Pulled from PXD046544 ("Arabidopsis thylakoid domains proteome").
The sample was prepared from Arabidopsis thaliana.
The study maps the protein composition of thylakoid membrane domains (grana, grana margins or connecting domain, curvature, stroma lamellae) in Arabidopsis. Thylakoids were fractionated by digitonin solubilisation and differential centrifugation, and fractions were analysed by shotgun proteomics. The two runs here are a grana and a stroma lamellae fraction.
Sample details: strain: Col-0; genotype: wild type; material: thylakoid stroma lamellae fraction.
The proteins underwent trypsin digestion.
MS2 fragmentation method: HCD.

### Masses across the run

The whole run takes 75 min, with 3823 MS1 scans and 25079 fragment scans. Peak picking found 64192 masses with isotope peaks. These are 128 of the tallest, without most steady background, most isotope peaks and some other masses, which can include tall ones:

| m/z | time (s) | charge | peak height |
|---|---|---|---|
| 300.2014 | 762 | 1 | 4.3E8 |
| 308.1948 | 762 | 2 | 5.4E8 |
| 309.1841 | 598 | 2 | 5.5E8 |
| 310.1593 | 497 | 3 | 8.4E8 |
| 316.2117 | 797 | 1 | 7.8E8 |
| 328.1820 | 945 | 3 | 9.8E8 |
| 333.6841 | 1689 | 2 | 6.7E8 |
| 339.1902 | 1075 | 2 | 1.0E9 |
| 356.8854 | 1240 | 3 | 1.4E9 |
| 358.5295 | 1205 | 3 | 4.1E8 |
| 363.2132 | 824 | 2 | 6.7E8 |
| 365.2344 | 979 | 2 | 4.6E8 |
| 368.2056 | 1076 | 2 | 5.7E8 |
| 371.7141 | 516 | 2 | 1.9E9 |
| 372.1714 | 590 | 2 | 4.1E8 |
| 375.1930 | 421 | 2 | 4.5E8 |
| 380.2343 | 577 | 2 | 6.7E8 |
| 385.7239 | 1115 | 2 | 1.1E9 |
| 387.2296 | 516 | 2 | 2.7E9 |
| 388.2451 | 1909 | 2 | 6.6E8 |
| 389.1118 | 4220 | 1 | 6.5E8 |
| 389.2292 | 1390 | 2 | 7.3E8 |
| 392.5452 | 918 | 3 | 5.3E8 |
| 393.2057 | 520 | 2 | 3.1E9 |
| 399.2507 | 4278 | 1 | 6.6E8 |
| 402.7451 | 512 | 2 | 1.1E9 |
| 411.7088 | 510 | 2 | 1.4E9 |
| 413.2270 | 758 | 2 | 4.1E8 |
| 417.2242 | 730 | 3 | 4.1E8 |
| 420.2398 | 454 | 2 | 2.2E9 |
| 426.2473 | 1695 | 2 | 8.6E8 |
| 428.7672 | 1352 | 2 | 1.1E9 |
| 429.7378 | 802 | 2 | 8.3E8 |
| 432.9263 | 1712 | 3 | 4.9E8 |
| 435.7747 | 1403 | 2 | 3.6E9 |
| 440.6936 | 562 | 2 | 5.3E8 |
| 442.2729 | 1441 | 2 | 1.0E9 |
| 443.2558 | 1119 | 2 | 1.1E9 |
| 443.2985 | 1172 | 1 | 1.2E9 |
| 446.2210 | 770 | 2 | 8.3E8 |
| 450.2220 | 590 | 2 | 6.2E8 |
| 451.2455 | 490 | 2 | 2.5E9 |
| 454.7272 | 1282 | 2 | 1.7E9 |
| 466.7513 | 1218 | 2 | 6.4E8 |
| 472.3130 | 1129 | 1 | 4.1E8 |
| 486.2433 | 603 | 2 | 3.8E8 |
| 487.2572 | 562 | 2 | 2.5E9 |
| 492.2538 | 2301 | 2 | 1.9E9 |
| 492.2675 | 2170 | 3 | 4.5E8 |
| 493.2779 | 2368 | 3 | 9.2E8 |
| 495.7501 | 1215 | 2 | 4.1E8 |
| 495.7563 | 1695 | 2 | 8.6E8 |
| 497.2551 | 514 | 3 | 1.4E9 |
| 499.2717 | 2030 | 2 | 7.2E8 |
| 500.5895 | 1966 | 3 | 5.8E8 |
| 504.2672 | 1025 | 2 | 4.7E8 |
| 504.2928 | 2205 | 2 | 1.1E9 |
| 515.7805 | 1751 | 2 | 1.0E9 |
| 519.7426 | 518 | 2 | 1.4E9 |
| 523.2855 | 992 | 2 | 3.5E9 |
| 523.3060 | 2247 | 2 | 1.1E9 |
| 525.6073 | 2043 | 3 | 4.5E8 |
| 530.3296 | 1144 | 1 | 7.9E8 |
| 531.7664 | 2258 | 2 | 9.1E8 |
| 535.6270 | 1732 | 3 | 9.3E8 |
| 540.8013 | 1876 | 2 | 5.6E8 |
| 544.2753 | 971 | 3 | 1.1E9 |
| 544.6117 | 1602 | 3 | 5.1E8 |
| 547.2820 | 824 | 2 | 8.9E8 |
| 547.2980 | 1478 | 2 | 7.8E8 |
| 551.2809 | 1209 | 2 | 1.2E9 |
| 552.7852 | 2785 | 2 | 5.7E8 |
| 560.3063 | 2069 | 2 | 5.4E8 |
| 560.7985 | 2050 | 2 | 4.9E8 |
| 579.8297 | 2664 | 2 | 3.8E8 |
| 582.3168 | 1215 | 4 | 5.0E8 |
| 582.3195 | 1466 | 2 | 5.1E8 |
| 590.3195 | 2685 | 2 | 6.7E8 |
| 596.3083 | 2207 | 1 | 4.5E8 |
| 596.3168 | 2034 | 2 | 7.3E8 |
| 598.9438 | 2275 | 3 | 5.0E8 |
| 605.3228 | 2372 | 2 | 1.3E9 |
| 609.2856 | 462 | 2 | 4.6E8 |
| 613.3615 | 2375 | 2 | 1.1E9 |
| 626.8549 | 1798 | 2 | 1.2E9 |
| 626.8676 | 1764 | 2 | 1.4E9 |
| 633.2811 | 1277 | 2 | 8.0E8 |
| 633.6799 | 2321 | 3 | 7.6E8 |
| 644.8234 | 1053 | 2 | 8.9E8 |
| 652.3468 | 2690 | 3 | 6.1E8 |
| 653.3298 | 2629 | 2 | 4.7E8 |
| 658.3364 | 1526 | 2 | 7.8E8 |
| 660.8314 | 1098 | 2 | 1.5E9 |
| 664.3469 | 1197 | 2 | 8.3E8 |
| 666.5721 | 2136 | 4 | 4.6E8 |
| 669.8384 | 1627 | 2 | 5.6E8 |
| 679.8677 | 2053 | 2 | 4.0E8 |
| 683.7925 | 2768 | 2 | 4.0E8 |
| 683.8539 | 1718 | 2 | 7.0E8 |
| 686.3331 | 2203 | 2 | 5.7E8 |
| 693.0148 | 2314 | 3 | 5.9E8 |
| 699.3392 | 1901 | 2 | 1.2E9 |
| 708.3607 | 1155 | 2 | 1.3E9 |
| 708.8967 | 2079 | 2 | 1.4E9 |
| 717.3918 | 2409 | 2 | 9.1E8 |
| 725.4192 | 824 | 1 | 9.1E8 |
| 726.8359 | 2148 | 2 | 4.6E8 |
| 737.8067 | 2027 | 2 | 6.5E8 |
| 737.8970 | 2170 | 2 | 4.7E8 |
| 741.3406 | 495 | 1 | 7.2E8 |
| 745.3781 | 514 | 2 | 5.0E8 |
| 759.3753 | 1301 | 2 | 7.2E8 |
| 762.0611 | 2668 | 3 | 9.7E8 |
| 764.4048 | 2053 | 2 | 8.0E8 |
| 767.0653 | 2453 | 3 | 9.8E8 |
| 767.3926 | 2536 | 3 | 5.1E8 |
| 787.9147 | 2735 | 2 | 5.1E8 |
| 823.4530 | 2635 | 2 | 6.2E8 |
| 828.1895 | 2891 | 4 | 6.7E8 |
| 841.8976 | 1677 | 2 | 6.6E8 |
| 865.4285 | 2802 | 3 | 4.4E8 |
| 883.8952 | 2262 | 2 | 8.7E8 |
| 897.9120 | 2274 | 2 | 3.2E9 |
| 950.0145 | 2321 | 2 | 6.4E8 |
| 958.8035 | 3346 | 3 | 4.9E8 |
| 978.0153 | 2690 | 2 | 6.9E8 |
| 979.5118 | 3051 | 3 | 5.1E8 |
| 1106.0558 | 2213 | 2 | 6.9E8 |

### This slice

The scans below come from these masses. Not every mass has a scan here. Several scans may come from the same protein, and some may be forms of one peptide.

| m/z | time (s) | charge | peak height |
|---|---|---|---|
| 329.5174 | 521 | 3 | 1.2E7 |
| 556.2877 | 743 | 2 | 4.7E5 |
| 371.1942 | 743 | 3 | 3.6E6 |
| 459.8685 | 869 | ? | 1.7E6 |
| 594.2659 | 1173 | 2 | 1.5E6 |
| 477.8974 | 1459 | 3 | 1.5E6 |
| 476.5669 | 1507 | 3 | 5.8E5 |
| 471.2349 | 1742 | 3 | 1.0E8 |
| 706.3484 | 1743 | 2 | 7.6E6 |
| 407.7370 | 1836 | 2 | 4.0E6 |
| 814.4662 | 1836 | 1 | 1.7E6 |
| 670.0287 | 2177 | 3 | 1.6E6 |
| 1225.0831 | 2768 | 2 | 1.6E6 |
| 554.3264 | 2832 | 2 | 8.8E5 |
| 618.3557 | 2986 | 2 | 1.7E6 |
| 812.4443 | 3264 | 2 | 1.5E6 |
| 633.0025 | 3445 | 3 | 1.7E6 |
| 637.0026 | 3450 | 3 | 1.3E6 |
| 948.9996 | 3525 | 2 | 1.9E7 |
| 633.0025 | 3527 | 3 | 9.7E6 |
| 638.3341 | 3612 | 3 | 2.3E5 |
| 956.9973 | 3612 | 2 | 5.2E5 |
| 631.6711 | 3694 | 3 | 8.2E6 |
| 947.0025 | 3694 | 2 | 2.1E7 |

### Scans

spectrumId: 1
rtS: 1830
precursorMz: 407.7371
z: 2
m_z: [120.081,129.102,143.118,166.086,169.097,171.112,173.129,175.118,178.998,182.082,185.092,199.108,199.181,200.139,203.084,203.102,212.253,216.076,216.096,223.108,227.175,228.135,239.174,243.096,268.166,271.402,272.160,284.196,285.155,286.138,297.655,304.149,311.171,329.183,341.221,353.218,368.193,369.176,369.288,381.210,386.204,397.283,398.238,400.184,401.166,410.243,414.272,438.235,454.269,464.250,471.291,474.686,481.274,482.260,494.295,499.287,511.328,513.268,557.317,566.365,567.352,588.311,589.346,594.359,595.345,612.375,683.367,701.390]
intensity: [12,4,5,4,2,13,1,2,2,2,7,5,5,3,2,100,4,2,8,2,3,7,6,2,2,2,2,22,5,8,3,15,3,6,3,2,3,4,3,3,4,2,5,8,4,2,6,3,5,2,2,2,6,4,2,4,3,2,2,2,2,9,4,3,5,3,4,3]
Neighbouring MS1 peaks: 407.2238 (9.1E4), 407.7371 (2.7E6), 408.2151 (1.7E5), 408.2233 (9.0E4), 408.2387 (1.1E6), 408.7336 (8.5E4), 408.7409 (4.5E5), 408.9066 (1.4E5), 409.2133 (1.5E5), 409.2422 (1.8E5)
Peak identities:
203.102 → y2+
284.196 → b3+
304.149 → y3+
171.112 → b2+
216.096 → NT internal
286.138 → y3-H2O+
400.184 → y4-H2O+
185.092 → y2-H2O+
228.135 → LN internal
329.183 → LNT internal
199.181 → IL-CO internal
143.118 → a2+
398.238 → GILN internal
595.345 → b6-NH3+
199.108 → TP internal
401.166 → y4-NH3+
683.367 → y7-H2O+
701.390 → y7+
311.171 → LNT-H2O internal
369.288 → a4+
341.221 → ILN internal
227.175 → IL internal
594.359 → b6-H2O+
200.139 → LN-CO internal
511.328 → b5+
612.375 → b6+
494.295 → b5-NH3+
397.283 → b4+
513.268 → y5-H2O+
Putative peptide: IGILNTPS
Estimated confidence: confident
Competing matches: none found
Source protein: Photosystem I chlorophyll a/b-binding protein 2, chloroplastic (LHCA2, Q9SYW8)

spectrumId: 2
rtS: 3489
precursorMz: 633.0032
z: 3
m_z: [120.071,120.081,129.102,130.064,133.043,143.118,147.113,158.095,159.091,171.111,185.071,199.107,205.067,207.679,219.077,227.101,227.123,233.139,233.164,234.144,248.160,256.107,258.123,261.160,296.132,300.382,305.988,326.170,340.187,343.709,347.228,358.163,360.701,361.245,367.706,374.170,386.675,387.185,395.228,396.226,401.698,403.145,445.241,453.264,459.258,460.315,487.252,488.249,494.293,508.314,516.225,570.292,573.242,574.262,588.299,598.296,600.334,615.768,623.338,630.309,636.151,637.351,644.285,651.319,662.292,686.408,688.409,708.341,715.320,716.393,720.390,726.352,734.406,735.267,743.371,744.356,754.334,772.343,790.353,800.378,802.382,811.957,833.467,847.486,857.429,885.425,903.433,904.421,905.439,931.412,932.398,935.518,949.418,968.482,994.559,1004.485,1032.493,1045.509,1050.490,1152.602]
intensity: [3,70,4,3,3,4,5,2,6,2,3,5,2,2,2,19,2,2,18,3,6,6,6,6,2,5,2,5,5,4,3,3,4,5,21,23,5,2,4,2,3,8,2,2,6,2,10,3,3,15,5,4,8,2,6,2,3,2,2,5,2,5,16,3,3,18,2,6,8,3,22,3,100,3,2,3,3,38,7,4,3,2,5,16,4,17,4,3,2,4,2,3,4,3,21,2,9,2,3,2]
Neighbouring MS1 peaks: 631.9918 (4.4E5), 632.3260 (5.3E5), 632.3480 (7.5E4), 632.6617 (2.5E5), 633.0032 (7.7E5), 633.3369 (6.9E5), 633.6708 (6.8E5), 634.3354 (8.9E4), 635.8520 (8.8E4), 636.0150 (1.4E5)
Peak identities:
734.406 → y6+
120.081 → imm F
772.343 → b8-H2O+
374.170 → PEF internal
994.559 → y8+
367.706 → y6++
227.101 → PE internal
233.164 → IF-CO internal
885.425 → b9-H2O+
847.486 → y7+
644.285 → b6-H2O+
508.314 → y4+
487.252 → FIPE internal
1032.493 → b10-H2O+
403.145 → b3-H2O+
715.320 → b7-H2O+
573.242 → b5-H2O+
790.353 → b8+
261.160 → IF internal
159.091 → imm W
248.160 → y2+
258.123 → b2+
588.299 → PEFLT internal
516.225 → b4-H2O+
147.113 → y1+
340.187 → IPE internal
361.245 → y3+
637.351 → y5+
199.107 → PE-CO internal
129.102 → y1-H2O+
143.118 → LG-CO internal
903.433 → b9+
1050.490 → b10+
662.292 → b6+
716.393 → y6-H2O+
171.111 → LG internal
Putative peptide: WAM[Dioxidation]LGAAGIFIPEFLTK
Estimated confidence: leaning
Competing matches: W[Dioxidation]AMLGAAGIFIPEFLTK (doubtful)
The doubt is over which residue is modified.
Source protein: Photosystem I chlorophyll a/b-binding protein 2, chloroplastic (LHCA2, Q9SYW8)

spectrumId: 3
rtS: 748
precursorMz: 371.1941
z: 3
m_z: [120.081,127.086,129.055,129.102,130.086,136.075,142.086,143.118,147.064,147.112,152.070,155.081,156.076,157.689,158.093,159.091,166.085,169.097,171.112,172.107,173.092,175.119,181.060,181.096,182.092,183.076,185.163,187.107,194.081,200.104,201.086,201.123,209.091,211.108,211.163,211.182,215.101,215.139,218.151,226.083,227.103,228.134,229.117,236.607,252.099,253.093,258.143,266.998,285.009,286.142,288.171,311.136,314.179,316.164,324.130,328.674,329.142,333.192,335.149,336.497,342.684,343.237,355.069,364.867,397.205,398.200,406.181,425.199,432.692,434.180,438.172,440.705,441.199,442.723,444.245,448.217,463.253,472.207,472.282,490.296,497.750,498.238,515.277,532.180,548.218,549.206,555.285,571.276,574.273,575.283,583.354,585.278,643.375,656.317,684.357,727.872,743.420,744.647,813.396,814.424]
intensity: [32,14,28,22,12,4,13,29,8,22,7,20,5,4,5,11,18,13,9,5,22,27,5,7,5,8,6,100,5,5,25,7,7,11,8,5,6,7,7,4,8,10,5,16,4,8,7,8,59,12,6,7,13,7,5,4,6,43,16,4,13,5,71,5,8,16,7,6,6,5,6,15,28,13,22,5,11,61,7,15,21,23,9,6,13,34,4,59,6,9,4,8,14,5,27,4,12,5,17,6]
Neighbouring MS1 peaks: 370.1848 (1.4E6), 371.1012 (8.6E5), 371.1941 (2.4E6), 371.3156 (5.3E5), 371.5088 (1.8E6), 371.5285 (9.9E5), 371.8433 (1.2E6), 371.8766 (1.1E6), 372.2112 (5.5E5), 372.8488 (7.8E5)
Peak identities:
472.207 → y3+
571.276 → y4+
175.119 → y1+
684.357 → y5+
498.238 → y8-NH3++
497.750 → y8-H2O++
813.396 → y6+
335.149 → y2+
236.607 → y3++
398.200 → y6-H2O++
442.723 → y7++
342.684 → y5++
286.142 → y4++
211.108 → b2-NH3+
228.134 → b2+
311.136 → QAE-H2O internal
329.142 → QAE internal
158.093 → y1-NH3+
Putative peptide: VQAEIVHC[Carbamidomethyl]R
Estimated confidence: confident
Competing matches: none found
Source protein: Photosystem I chlorophyll a/b-binding protein 2, chloroplastic (LHCA2, Q9SYW8)

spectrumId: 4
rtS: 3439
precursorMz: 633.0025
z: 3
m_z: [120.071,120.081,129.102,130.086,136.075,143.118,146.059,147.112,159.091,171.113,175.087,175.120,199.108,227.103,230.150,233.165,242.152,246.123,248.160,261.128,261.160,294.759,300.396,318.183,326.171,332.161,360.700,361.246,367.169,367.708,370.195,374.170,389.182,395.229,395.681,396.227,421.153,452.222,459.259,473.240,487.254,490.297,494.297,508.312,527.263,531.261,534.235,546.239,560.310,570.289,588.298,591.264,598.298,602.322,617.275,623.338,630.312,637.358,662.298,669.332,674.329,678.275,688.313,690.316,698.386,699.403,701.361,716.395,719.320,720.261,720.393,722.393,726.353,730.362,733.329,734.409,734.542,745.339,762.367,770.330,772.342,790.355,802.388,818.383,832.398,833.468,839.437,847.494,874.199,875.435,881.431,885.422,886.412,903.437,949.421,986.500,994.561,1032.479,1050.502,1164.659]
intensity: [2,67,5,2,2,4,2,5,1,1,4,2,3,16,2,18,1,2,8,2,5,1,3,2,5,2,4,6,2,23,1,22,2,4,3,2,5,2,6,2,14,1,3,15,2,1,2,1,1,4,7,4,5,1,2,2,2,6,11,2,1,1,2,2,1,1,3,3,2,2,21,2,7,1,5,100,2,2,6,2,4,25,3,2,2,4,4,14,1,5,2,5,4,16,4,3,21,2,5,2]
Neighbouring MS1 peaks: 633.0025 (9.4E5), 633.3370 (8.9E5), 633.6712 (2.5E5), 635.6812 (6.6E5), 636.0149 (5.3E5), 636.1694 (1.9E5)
Peak identities:
734.409 → y6+
120.081 → imm F
790.355 → b8+
367.708 → y6++
374.170 → PEF internal
994.561 → y8+
233.165 → IF-CO internal
903.437 → b9+
227.103 → PE internal
508.312 → y4+
847.494 → y7+
487.254 → FIPE internal
662.298 → b6+
248.160 → y2+
361.246 → y3+
637.358 → y5+
733.329 → b7+
885.422 → b9-H2O+
261.160 → IF internal
129.102 → y1-H2O+
1050.502 → b10+
421.153 → b3+
147.112 → y1+
772.342 → b8-H2O+
143.118 → LG-CO internal
591.264 → b5+
716.395 → y6-H2O+
199.108 → PE-CO internal
130.086 → y1-NH3+
318.183 → GIF internal
1164.659 → y10+
230.150 → y2-H2O+
534.235 → b4+
171.113 → LG internal
159.091 → imm W
242.152 → LGA internal
490.297 → y4-H2O+
Putative peptide: WAM[Dioxidation]LGAAGIFIPEFLTK
Estimated confidence: tentative
Competing matches: W[Dioxidation]AMLGAAGIFIPEFLTK (tentative)
The doubt is over which residue is modified.
Source protein: Photosystem I chlorophyll a/b-binding protein 2, chloroplastic (LHCA2, Q9SYW8)

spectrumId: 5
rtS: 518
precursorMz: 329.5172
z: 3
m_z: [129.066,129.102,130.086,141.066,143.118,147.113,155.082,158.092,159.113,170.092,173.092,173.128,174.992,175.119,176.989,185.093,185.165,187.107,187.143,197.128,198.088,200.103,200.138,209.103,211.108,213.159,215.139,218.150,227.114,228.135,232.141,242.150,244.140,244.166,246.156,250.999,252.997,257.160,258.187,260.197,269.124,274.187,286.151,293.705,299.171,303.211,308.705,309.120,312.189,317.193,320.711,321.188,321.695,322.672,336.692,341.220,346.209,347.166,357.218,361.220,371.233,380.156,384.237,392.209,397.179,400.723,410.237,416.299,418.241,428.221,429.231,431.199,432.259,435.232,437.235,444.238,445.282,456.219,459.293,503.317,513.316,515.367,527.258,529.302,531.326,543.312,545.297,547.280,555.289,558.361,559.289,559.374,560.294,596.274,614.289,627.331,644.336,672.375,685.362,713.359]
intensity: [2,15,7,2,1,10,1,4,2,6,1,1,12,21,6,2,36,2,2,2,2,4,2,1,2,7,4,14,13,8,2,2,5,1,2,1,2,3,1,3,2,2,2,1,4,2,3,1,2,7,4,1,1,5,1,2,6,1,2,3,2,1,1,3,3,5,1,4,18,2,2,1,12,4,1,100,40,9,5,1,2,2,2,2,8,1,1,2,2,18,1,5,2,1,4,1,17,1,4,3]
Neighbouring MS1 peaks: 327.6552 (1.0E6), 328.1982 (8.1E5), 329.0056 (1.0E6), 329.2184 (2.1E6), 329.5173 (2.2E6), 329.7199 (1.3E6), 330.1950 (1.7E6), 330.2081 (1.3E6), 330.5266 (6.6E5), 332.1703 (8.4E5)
Peak identities:
444.238 → y8++
175.119 → y1+
644.336 → y6+
432.259 → y4+
456.219 → SRPD internal
322.672 → y6++
400.723 → y7++
435.232 → y8-H2O++
158.092 → y1-NH3+
685.362 → a7+
361.220 → y3+
713.359 → b7+
392.209 → y7-NH3++
257.160 → y2-NH3+
547.280 → y5+
159.113 → a2+
555.289 → b5+
187.107 → b2+
274.187 → y2+
Putative peptide: VSRPDASVR
Estimated confidence: confident
Competing matches: none found
Source protein: Photosystem I chlorophyll a/b-binding protein 2, chloroplastic (LHCA2, Q9SYW8)

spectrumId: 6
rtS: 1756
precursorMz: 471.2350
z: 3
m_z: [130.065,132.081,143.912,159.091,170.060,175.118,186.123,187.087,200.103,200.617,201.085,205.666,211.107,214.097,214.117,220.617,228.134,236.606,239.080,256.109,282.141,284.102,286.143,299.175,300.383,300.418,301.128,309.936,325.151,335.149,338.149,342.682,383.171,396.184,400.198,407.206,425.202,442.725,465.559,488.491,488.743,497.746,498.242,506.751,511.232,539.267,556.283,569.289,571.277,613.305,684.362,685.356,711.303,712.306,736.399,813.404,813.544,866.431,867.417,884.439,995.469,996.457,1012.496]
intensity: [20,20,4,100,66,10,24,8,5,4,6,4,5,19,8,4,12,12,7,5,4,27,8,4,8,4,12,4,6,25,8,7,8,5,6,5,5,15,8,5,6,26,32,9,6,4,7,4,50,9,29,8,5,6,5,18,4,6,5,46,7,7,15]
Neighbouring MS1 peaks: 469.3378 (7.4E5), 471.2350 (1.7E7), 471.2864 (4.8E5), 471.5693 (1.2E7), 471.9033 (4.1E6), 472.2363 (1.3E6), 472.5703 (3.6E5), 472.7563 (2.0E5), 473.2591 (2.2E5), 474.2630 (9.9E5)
Compared with scan 3, the neutral mass is about 300.12 Da heavier. Recurring here: that scan's y2+, y3++, y4+, y4++, y5+, y5++, y6+ and y7++.
Peak identities:
159.091 → imm W
571.277 → y4+
884.439 → y7+
498.242 → y8-NH3++
684.362 → y5+
284.102 → b2-NH3+
497.746 → y8-H2O++
335.149 → y2+
186.123 → NV-CO internal
813.404 → y6+
442.725 → y7++
1012.496 → y8+
228.134 → VQ internal
301.128 → b2+
236.606 → y3++
175.118 → y1+
613.305 → y10++
506.751 → y8++
383.171 → b3-NH3+
465.559 → prec-NH3+++
214.117 → NV internal
286.143 → y4++
995.469 → y8-NH3+
556.283 → y9++
342.682 → y5++
400.198 → b3+
511.232 → b4-NH3+
201.085 → AE internal
866.431 → y7-H2O+
407.206 → y6++
200.103 → QA internal
711.303 → b6-NH3+
867.417 → y7-NH3+
539.267 → b9++
Putative peptide: WNVQAEIVHC[Carbamidomethyl]R
Estimated confidence: confident
Competing matches: none found
Source protein: Photosystem I chlorophyll a/b-binding protein 2, chloroplastic (LHCA2, Q9SYW8)

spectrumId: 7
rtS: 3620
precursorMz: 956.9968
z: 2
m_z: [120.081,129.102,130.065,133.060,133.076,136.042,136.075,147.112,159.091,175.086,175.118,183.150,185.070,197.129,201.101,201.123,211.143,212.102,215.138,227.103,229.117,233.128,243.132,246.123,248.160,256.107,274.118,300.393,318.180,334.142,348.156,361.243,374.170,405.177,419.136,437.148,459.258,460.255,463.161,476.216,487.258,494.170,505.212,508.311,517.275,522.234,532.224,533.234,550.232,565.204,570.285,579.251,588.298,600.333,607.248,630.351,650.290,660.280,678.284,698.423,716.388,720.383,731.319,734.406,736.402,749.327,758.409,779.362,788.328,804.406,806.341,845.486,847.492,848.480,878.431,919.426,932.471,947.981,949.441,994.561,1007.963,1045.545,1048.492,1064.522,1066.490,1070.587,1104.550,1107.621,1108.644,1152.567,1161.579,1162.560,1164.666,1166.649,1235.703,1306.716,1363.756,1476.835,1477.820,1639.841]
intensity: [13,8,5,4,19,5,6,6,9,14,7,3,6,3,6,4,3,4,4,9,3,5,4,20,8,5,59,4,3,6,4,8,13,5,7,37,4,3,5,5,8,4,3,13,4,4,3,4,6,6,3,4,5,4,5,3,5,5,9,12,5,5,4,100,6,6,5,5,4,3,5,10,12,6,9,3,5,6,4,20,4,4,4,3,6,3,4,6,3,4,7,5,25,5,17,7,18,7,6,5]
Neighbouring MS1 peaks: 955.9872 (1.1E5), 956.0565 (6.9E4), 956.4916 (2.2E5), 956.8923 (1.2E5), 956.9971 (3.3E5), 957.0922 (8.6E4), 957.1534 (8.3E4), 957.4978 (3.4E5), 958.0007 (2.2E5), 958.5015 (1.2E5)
Peak identities:
734.406 → y6+
437.148 → b3+
1164.666 → y10+
994.561 → y8+
1363.756 → y13+
1235.703 → y11+
120.081 → imm F
374.170 → PEF internal
508.311 → y4+
847.492 → y7+
678.284 → b6+
159.091 → imm W
227.103 → PE internal
129.102 → y1-H2O+
361.243 → y3+
248.160 → y2+
419.136 → b3-H2O+
1306.716 → y12+
1161.579 → b11-H2O+
1476.835 → y14+
550.232 → b4+
147.112 → y1+
749.327 → b7+
947.981 → prec-H2O++
1066.490 → b10+
660.280 → b6-H2O+
607.248 → b5+
588.298 → PEFLT internal
650.290 → a6+
716.388 → y6-H2O+
806.341 → b8+
215.138 → LT internal
788.328 → b8-H2O+
731.319 → b7-H2O+
1048.492 → b10-H2O+
522.234 → a4+
318.180 → GIF internal
183.150 → IP-CO internal
919.426 → b9+
197.129 → LT-H2O internal
532.224 → b4-H2O+
211.143 → IP internal
Putative peptide: W[Dioxidation]AM[Oxidation]LGAAGIFIPEFLTK
Estimated confidence: fairly confident
Competing matches: none found
Source protein: Photosystem I chlorophyll a/b-binding protein 2, chloroplastic (LHCA2, Q9SYW8)

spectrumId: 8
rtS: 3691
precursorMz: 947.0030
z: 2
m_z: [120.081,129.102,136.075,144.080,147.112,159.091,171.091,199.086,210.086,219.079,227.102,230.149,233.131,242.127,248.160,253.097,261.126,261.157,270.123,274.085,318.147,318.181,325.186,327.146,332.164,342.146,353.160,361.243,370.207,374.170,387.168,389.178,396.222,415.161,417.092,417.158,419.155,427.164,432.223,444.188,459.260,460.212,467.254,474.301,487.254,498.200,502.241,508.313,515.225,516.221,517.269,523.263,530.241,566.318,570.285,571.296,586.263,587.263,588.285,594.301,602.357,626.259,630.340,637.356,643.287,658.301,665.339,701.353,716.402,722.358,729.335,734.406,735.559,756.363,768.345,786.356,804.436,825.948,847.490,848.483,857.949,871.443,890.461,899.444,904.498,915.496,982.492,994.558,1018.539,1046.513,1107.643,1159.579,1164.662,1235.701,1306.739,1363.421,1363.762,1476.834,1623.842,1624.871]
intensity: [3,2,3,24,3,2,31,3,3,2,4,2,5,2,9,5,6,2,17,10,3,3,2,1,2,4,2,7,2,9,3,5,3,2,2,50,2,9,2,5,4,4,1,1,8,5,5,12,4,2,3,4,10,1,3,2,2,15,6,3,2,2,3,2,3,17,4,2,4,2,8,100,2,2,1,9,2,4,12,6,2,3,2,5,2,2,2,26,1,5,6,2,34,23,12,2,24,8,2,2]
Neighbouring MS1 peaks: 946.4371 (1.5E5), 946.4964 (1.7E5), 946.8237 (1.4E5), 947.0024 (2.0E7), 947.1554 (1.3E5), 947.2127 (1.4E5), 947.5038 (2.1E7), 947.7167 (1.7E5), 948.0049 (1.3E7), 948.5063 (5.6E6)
Relative to scan 7, this peptide measures about 19.99 Da lighter. The peaks in common include scan 7's y6+, y7+, y8+, y10+, y11+, y12+, y13+ and y14+. Shifted by that mass: that scan's b3+ to 417.158, b4+ to 530.241, b5+ to 587.263, b6+ to 658.301, b7+ to 729.335.
Peak identities:
734.406 → y6+
417.158 → b3+
1164.662 → y10+
994.558 → y8+
1363.762 → y13+
1235.701 → y11+
658.301 → b6+
587.263 → b5+
847.490 → y7+
1306.739 → y12+
508.313 → y4+
530.241 → b4+
248.160 → y2+
374.170 → PEF internal
786.356 → b8+
729.335 → b7+
487.254 → FIPE internal
1476.834 → y14+
361.243 → y3+
1107.643 → y9+
1046.513 → b10+
899.444 → b9+
227.102 → PE internal
716.402 → y6-H2O+
871.443 → a9+
147.112 → y1+
318.181 → GIF internal
120.081 → imm F
1159.579 → b11+
159.091 → imm W
637.356 → y5+
261.157 → IF internal
129.102 → y1-H2O+
804.436 → y15++
230.149 → y2-H2O+
768.345 → b8-H2O+
Putative peptide: [Formyl]-WAMLGAAGIFIPEFLTK
Estimated confidence: fairly confident
Competing matches: none found
Source protein: Photosystem I chlorophyll a/b-binding protein 2, chloroplastic (LHCA2, Q9SYW8)

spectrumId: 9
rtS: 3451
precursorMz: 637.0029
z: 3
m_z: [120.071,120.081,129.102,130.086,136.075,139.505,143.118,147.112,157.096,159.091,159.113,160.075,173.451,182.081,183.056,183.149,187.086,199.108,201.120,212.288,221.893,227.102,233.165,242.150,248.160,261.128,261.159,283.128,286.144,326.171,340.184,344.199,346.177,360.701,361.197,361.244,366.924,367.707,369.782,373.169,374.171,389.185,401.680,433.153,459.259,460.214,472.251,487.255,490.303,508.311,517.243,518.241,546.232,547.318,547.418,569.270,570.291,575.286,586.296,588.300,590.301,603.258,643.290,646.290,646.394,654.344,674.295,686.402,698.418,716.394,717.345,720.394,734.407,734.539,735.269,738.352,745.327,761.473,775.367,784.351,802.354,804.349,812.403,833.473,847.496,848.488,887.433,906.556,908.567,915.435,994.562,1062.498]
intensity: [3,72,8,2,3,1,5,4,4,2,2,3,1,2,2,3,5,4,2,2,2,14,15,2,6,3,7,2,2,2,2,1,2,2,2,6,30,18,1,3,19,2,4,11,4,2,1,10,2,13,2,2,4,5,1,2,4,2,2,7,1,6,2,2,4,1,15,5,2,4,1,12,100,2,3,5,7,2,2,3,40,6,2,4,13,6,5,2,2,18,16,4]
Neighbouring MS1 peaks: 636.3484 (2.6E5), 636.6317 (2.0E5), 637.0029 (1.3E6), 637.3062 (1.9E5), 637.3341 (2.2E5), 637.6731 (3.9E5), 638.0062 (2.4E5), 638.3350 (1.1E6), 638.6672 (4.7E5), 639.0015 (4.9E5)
Against scan 8, the neutral mass is about 16.00 Da heavier. Recurring here: that scan's y1+, y2+, y3+, y4+, y6+, y7+ and y8+. Moved by the same mass: that scan's b3+ to 433.153, b4+ to 546.232, b5+ to 603.258, b6+ to 674.295, b7+ to 745.327.
Peak identities:
734.407 → y6+
120.081 → imm F
802.354 → b8+
374.171 → PEF internal
367.707 → y6++
915.435 → b9+
994.562 → y8+
674.295 → b6+
233.165 → IF-CO internal
227.102 → PE internal
847.496 → y7+
508.311 → y4+
433.153 → b3+
487.255 → FIPE internal
129.102 → y1-H2O+
745.327 → b7+
588.300 → PEFLT internal
261.159 → IF internal
248.160 → y2+
603.258 → b5+
361.244 → y3+
187.086 → a1+
738.352 → b8-CH4SO+
1062.498 → b10+
716.394 → y6-H2O+
147.112 → y1+
546.232 → b4+
199.108 → PE-CO internal
261.128 → M[Oxidation]L internal
340.184 → IPE internal
490.303 → y4-H2O+
130.086 → y1-NH3+
518.241 → a4+
242.150 → LGA internal
159.091 → imm W
389.185 → AM[Oxidation]LG internal
Putative peptide: [Formyl]-WAM[Oxidation]LGAAGIFIPEFLTK
Estimated confidence: leaning
Competing matches: [Formyl]-W[Oxidation]AMLGAAGIFIPEFLTK (doubtful)
The doubt is over which residue is modified.
Source protein: Photosystem I chlorophyll a/b-binding protein 2, chloroplastic (LHCA2, Q9SYW8)

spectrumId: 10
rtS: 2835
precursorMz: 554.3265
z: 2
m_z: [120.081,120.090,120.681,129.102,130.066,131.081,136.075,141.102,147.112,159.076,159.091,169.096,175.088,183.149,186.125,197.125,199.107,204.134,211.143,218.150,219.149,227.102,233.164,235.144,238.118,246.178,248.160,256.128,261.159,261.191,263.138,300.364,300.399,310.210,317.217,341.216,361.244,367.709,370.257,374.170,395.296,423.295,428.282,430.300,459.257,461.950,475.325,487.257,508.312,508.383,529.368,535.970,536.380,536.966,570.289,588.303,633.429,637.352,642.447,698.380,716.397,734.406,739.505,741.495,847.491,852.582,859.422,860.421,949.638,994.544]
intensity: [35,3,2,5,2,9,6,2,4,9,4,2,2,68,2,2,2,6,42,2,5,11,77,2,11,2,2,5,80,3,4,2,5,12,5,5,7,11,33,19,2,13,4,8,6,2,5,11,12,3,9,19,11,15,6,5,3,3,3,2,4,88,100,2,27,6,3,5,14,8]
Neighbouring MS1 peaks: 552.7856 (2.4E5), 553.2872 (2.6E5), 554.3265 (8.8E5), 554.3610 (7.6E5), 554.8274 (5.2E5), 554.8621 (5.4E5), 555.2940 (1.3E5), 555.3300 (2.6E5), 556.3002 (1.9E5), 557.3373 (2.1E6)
Relative to scan 8, this peptide measures about 785.35 Da lighter. Shared peaks include that scan's y1+, y2+, y3+, y4+, y5+, y6+ and y7+. Moved by the same mass: that scan's b10+ to 261.159 (b2+ here).
Peak identities:
734.406 → y6+
261.159 → b2+
233.164 → a2+
120.081 → imm F
847.491 → y7+
374.170 → PEF internal
508.312 → y4+
487.257 → FIPE internal
367.709 → y6++
361.244 → y3+
129.102 → y1-H2O+
588.303 → PEFLT internal
716.397 → y6-H2O+
147.112 → y1+
637.352 → y5+
248.160 → y2+
Putative peptide: IFIPEFLTK
Estimated confidence: confident
Competing matches: none found
Source protein: Photosystem I chlorophyll a/b-binding protein 2, chloroplastic (LHCA2, Q9SYW8)

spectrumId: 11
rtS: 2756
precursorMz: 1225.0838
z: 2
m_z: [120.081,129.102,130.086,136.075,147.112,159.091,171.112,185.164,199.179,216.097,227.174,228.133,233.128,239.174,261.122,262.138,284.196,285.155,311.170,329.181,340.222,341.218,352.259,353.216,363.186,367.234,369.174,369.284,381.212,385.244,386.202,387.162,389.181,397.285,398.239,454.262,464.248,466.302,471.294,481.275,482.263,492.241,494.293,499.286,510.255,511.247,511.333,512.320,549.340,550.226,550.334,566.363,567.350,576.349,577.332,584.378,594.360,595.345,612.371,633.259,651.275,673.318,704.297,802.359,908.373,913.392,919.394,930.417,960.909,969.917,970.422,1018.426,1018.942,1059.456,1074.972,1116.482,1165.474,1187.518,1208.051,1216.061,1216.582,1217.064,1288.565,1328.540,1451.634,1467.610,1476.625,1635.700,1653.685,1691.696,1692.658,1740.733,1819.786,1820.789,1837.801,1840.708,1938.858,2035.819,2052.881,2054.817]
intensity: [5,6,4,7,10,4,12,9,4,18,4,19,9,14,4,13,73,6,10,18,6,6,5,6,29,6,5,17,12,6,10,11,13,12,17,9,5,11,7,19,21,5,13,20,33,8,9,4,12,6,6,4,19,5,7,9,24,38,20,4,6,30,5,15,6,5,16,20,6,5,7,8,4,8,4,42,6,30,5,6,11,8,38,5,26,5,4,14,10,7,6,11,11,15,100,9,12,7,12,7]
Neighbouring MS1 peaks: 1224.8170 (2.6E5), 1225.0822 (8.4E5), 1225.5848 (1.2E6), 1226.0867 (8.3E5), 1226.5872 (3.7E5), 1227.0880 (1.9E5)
Relative to scan 1, the neutral mass is about 1634.69 Da heavier. The peaks in common include scan 1's b2+, b3+, b4+ and b6+. Shifted by that mass: that scan's y2+ to 1837.801 (y15+ here), y3+ to 1938.858 (y16+ here).
Peak identities:
1837.801 → y15+
284.196 → b3+
1116.482 → y9+
595.345 → b6-NH3+
1288.565 → y11+
510.255 → y4+
673.318 → y5+
1187.518 → y10+
363.186 → y3+
1451.634 → y12+
594.360 → b6-H2O+
930.417 → y7+
612.371 → b6+
228.133 → LN internal
329.181 → LNT internal
216.097 → NT internal
369.284 → a4+
398.239 → GILN internal
919.394 → y15++
802.359 → y6+
1820.789 → y15-H2O+ isotope
1635.700 → y13-H2O+
494.293 → b5-NH3+
262.138 → y2+
397.285 → b4+
1938.858 → y16+
171.112 → b2+
2052.881 → y17+
1740.733 → y14+
1819.786 → y15-H2O+
311.170 → LNT-H2O internal
147.112 → y1+
1653.685 → y13+
584.378 → a6+
1059.456 → y8+
1018.426 → y17-NH3++
970.422 → y16++ isotope
136.075 → imm Y
550.226 → PSW[Oxidation]Y internal
1216.061 → prec-H2O++
651.275 → PSW[Oxidation]YT internal
960.909 → y16-H2O++
129.102 → y1-H2O+
341.218 → ILN internal
913.392 → y7-NH3+
492.241 → y4-H2O+
969.917 → y16++
120.081 → imm F
130.086 → y1-NH3+
199.179 → IL-CO internal
1074.972 → y18-NH3++
227.174 → IL internal
159.091 → imm W
Putative peptide: IGILNTPSW[Oxidation]YTAGEQEYFTDK
Estimated confidence: leaning
Competing matches: none found
Source protein: Photosystem I chlorophyll a/b-binding protein 2, chloroplastic (LHCA2, Q9SYW8), if the peptide is right

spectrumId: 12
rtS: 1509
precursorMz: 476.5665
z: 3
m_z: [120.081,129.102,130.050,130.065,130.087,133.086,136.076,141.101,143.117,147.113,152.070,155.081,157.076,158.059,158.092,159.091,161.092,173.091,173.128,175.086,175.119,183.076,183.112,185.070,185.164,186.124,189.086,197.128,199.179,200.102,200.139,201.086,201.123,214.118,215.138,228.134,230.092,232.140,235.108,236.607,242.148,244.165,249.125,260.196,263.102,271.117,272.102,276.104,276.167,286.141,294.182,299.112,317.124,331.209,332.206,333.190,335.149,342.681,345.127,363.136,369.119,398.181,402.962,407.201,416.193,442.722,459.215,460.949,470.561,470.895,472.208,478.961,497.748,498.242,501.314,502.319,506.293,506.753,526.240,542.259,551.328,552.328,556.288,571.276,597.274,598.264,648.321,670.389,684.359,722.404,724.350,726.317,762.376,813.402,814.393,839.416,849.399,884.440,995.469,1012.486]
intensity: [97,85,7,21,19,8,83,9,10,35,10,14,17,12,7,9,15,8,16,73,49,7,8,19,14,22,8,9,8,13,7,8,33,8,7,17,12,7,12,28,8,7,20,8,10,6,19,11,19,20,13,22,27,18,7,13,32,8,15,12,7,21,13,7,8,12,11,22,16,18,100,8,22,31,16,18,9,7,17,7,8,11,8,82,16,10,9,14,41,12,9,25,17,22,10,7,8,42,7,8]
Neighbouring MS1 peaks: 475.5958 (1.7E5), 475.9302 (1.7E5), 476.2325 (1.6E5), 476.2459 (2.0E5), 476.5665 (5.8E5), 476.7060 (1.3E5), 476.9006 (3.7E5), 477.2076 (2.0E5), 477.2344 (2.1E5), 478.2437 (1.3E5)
Against scan 6, this peptide measures about 15.99 Da heavier. Shared peaks include scan 6's y5+, y5++, y6+, y6++, y7+, y7++, y8++ and y9++. Shifted by that mass: that scan's b2+ to 317.124, b3+ to 416.193.
Peak identities:
472.208 → y3+
571.276 → y4+
175.086 → a1+
175.119 → y1+
884.440 → y7+
684.359 → y5+
335.149 → y2+
498.242 → y8-NH3++
236.607 → y3++
317.124 → b2+
726.317 → b6-H2O+
813.402 → y6+
497.748 → y8-H2O++
186.124 → NV-CO internal
299.112 → b2-H2O+
398.181 → b3-H2O+
286.141 → y4++
470.895 → prec-NH3+++
526.240 → b4-H2O+
228.134 → VQ internal
597.274 → b5-H2O+
470.561 → prec-H2O+++
200.102 → QA internal
442.722 → y7++
598.264 → b5-NH3+
159.091 → imm W
416.193 → b3+
342.681 → y5++
214.118 → NV internal
556.288 → y9++
201.086 → AE internal
173.091 → AE-CO internal
995.469 → y8-NH3+
407.201 → y6++
506.753 → y8++
200.139 → VQ-CO internal
158.092 → y1-NH3+
183.076 → AE-H2O internal
Putative peptide: W[Oxidation]NVQAEIVHC[Carbamidomethyl]R
Estimated confidence: leaning
Competing matches: none found
Source protein: Photosystem I chlorophyll a/b-binding protein 2, chloroplastic (LHCA2, Q9SYW8), if the peptide is right

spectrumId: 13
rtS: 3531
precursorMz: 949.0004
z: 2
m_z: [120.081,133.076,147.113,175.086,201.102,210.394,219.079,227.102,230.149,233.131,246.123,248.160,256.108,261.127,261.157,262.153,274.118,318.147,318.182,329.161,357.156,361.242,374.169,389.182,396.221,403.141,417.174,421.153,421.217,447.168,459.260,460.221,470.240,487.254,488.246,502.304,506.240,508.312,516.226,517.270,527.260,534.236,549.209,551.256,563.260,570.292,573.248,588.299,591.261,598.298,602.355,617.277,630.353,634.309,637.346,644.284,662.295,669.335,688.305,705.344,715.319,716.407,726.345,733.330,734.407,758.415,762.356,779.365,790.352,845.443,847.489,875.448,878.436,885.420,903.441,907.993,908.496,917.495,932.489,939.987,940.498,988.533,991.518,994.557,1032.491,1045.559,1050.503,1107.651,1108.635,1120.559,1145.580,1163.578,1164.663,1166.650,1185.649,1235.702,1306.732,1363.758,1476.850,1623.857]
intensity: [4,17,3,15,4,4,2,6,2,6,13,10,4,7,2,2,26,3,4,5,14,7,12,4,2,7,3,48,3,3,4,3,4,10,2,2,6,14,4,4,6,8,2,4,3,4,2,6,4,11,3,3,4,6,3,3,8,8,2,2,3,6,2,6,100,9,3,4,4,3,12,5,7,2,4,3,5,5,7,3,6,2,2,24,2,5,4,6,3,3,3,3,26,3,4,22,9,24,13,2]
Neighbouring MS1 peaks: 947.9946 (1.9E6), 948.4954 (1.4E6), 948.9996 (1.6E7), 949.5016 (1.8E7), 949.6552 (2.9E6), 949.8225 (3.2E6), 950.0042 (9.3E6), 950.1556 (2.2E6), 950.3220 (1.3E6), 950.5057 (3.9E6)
Against scan 7, this peptide measures about 15.99 Da lighter. Shared peaks include scan 7's y6+, y7+, y8+, y10+, y11+, y12+, y13+ and y14+. Shifted by that mass: scan 7's b3+ to 421.153, b4+ to 534.236, b5+ to 591.261, b6+ to 662.295, b7+ to 733.330.
Peak identities:
734.407 → y6+
421.153 → b3+
1164.663 → y10+
274.118 → b2+
994.557 → y8+
1363.758 → y13+
1235.702 → y11+
175.086 → a1+
508.312 → y4+
357.156 → b3-CH4SO+
246.123 → a2+
1476.850 → y14+
847.489 → y7+
374.169 → PEF internal
598.298 → b6-CH4SO+
487.254 → FIPE internal
248.160 → y2+
1306.732 → y12+
662.295 → b6+
669.335 → b7-CH4SO+
534.236 → b4+
361.242 → y3+
403.141 → b3-H2O+
261.127 → M[Oxidation]L internal
227.102 → PE internal
1107.651 → y9+
733.330 → b7+
506.240 → a4+
588.299 → PEFLT internal
527.260 → b5-CH4SO+
233.131 → M[Oxidation]L-CO internal
790.352 → b8+
1050.503 → b10+
318.182 → GIF internal
903.441 → b9+
516.226 → b4-H2O+
389.182 → AM[Oxidation]LG internal
591.261 → b5+
470.240 → b4-CH4SO+
120.081 → imm F
256.108 → b2-H2O+
939.987 → prec-H2O++
318.147 → M[Oxidation]LG internal
147.113 → y1+
1163.578 → b11+
563.260 → a5+
644.284 → b6-H2O+
715.319 → b7-H2O+
1145.580 → b11-H2O+
762.356 → a8+
1032.491 → b10-H2O+
885.420 → b9-H2O+
219.079 → AM[Oxidation] internal
573.248 → b5-H2O+
230.149 → y2-H2O+
261.157 → IF internal
Putative peptide: W[Oxidation]AM[Oxidation]LGAAGIFIPEFLTK
Estimated confidence: leaning
Competing matches: AW[Oxidation]M[Oxidation]LGAAGIFIPEFLTK (doubtful)
The peaks leave doubt about the order of one residue pair.
Source protein: Photosystem I chlorophyll a/b-binding protein 2, chloroplastic (LHCA2, Q9SYW8), if the peptide is right

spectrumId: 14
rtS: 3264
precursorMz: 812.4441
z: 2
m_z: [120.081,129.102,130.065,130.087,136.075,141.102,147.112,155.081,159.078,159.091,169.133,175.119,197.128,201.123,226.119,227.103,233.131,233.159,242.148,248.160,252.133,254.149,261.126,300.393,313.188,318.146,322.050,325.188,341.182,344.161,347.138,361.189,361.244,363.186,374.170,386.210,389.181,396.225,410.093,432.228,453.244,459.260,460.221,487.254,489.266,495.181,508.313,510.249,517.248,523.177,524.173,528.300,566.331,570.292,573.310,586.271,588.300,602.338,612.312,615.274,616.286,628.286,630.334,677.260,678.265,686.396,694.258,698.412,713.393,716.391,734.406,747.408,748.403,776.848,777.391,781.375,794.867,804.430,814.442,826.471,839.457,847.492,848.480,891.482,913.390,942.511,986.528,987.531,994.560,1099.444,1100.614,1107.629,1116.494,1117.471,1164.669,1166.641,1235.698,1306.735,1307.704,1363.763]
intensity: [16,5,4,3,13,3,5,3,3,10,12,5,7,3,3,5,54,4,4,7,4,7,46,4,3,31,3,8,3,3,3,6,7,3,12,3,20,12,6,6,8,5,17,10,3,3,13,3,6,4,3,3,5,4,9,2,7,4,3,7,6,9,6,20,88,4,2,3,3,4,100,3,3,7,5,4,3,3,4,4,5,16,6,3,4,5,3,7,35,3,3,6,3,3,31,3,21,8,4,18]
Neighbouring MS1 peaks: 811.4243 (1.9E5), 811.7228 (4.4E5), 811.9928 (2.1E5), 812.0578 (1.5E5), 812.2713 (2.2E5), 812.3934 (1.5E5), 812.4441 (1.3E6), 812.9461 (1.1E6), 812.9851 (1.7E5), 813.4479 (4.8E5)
Relative to scan 7, the neutral mass is about 289.11 Da lighter. The peaks in common include scan 7's y4+, y6+, y7+, y8+, y10+, y11+, y12+ and y13+. Shifted by that mass: that scan's b4+ to 261.126 (b2+ here), b5+ to 318.146 (b3+ here), b6+ to 389.181 (b4+ here), b7+ to 460.221 (b5+ here), b8+ to 517.248 (b6+ here).
Peak identities:
734.406 → y6+
233.131 → a2+
261.126 → b2+
994.560 → y8+
1164.669 → y10+
318.146 → b3+
1235.698 → y11+
389.181 → b4+
1363.763 → y13+
460.221 → b5+
847.492 → y7+
120.081 → imm F
508.313 → y4+
396.225 → b5-CH4SO+
374.170 → PEF internal
487.254 → FIPE internal
325.188 → b4-CH4SO+
453.244 → b6-CH4SO+
1306.735 → y12+
987.531 → b10+
254.149 → b3-CH4SO+
197.128 → b2-CH4SO+
588.300 → PEFLT internal
248.160 → y2+
361.244 → y3+
630.334 → b7+
361.189 → a4+
1107.629 → y9+
517.248 → b6+
432.228 → a5+
566.331 → b7-CH4SO+
147.112 → y1+
129.102 → y1-H2O+
777.391 → b8+
227.103 → PE internal
716.391 → y6-H2O+
242.148 → LGA internal
130.087 → y1-NH3+
612.312 → b7-H2O+
313.188 → LGAA internal
489.266 → y8-NH3++
713.393 → b8-CH4SO+
Putative peptide: M[Oxidation]LGAAGIFIPEFLTK
Estimated confidence: confident
Competing matches: none found
Source protein: Photosystem I chlorophyll a/b-binding protein 2, chloroplastic (LHCA2, Q9SYW8)

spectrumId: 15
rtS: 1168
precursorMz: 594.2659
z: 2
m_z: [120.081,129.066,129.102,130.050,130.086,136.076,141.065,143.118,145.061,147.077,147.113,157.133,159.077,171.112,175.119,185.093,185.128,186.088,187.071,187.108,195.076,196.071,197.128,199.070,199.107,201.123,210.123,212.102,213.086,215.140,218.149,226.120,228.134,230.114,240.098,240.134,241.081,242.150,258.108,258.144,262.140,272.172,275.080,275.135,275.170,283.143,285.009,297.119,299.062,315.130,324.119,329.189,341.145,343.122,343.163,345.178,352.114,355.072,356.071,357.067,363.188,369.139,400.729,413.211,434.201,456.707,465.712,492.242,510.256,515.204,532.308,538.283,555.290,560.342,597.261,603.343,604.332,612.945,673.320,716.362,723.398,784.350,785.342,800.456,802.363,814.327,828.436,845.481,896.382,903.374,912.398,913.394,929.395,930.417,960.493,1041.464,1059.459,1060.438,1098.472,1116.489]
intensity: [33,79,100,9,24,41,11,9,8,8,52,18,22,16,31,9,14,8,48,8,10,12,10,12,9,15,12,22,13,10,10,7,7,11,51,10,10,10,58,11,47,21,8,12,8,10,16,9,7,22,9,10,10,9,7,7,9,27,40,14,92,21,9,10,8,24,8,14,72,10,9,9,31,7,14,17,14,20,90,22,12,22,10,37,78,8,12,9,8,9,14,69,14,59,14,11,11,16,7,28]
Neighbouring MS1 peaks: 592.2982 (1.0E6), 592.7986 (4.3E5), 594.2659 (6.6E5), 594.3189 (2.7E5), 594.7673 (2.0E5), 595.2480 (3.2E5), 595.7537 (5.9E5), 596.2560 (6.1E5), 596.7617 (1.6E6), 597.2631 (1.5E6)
Peak identities:
129.102 → y1-H2O+
363.188 → y3+
673.320 → y5+
129.066 → b2+
802.363 → y6+
510.256 → y4+
913.394 → y7-NH3+
930.417 → y7+
258.108 → b3+
147.113 → y1+
240.098 → b3-H2O+
187.071 → GE internal
262.140 → y2+
136.076 → imm Y
120.081 → imm F
1116.489 → y9+
130.086 → y1-NH3+
456.707 → y7-H2O++
159.077 → GE-CO internal
315.130 → GEQ internal
784.350 → y6-H2O+
369.139 → b4-NH3+
492.242 → y4-H2O+
230.114 → a3+
1059.459 → y8+
785.342 → y6-NH3+
515.204 → b5+
297.119 → GEQ-H2O internal
465.712 → y7++
345.178 → y3-H2O+
1098.472 → y9-H2O+
Putative peptide: AGEQEYFTDK
Estimated confidence: confident
Competing matches: none found
Source protein: Photosystem I chlorophyll a/b-binding protein 2, chloroplastic (LHCA2, Q9SYW8)

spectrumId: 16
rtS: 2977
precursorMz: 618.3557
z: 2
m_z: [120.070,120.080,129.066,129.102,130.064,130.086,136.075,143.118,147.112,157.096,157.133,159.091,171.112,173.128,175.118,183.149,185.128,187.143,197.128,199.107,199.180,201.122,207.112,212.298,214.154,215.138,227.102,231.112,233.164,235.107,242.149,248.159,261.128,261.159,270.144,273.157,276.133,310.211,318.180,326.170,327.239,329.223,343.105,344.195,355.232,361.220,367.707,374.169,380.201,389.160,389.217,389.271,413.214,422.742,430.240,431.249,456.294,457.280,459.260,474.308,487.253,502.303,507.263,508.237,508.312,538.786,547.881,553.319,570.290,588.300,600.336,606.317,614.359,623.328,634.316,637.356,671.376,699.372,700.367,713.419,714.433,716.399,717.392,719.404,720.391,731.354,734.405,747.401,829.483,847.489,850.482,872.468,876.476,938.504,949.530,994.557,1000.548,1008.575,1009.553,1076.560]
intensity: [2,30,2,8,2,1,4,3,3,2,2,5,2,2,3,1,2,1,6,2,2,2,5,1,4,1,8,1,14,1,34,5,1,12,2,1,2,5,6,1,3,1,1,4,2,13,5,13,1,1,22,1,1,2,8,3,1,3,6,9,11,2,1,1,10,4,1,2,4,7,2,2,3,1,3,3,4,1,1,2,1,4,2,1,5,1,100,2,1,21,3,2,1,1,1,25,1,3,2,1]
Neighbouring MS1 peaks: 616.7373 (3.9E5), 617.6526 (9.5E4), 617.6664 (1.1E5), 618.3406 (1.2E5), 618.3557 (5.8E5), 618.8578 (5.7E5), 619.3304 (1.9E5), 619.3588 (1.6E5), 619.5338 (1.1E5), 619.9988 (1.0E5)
Relative to scan 10, this peptide measures about 128.06 Da heavier. The peaks in common include that scan's y1+, y2+, y4+, y5+, y6+, y6++ and y7+. Shifted by that mass: that scan's b2+ to 389.217 (b4+ here).
Peak identities:
734.405 → y6+
242.149 → b3+
120.080 → imm F
994.557 → y8+
389.217 → b4+
847.489 → y7+
233.164 → IF-CO internal
361.220 → a4+
374.169 → PEF internal
261.159 → IF internal
487.253 → FIPE internal
508.312 → y4+
474.308 → a5+
227.102 → PE internal
129.102 → y1-H2O+
588.300 → PEFLT internal
318.180 → GIF internal
197.128 → LT-H2O internal
248.159 → y2+
367.707 → y6++
214.154 → a3+
716.399 → y6-H2O+
147.112 → y1+
143.118 → GI-CO internal
637.356 → y5+
129.066 → b2+
199.107 → PE-CO internal
171.112 → GI internal
502.303 → b5+
130.086 → y1-NH3+
187.143 → LT-CO internal
829.483 → y7-H2O+
215.138 → LT internal
Putative peptide: AGIFIPEFLTK
Estimated confidence: confident
Competing matches: none found
Source protein: Photosystem I chlorophyll a/b-binding protein 2, chloroplastic (LHCA2, Q9SYW8)

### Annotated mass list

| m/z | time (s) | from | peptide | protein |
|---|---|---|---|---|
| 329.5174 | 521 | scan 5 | VSRPDASVR | LHCA2 |
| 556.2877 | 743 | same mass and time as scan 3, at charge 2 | VQAEIVHC[Carbamidomethyl]R | LHCA2 |
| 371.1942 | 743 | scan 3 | VQAEIVHC[Carbamidomethyl]R | LHCA2 |
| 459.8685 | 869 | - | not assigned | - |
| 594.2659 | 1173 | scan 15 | AGEQEYFTDK | LHCA2 |
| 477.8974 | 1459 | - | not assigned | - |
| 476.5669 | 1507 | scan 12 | W[Oxidation]NVQAEIVHC[Carbamidomethyl]R (uncertain) | LHCA2, if the peptide is right |
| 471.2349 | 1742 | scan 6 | WNVQAEIVHC[Carbamidomethyl]R | LHCA2 |
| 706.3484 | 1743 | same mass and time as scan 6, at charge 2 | WNVQAEIVHC[Carbamidomethyl]R | LHCA2 |
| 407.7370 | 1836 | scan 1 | IGILNTPS | LHCA2 |
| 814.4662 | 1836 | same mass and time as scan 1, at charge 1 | IGILNTPS | LHCA2 |
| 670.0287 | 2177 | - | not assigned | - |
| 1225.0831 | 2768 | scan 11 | IGILNTPSW[Oxidation]YTAGEQEYFTDK (uncertain) | LHCA2, if the peptide is right |
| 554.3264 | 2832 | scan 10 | IFIPEFLTK | LHCA2 |
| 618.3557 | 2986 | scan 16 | AGIFIPEFLTK | LHCA2 |
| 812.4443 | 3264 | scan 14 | M[Oxidation]LGAAGIFIPEFLTK | LHCA2 |
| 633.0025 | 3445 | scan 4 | WAM[Dioxidation]LGAAGIFIPEFLTK (site uncertain) | LHCA2 |
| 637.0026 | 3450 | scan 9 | [Formyl]-WAM[Oxidation]LGAAGIFIPEFLTK (site uncertain) | LHCA2 |
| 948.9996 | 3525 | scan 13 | W[Oxidation]AM[Oxidation]LGAAGIFIPEFLTK (uncertain) | LHCA2, if the peptide is right |
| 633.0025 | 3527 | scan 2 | WAM[Dioxidation]LGAAGIFIPEFLTK (site uncertain) | LHCA2 |
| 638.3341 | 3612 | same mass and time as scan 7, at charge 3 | W[Dioxidation]AM[Oxidation]LGAAGIFIPEFLTK | LHCA2 |
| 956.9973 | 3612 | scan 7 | W[Dioxidation]AM[Oxidation]LGAAGIFIPEFLTK | LHCA2 |
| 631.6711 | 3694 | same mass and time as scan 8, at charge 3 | [Formyl]-WAMLGAAGIFIPEFLTK | LHCA2 |
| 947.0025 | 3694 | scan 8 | [Formyl]-WAMLGAAGIFIPEFLTK | LHCA2 |

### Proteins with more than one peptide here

- Scans 1, 2, 3, 4, 5, 6, 7, 8, 9, 10, 14, 15 and 16: 9 peptides of Photosystem I chlorophyll a/b-binding protein 2, chloroplastic (LHCA2, Q9SYW8). These scans cover residues 36-44, 89-124 and 128-137 of its 257 residues. Scans 11, 12 and 13 may belong here too.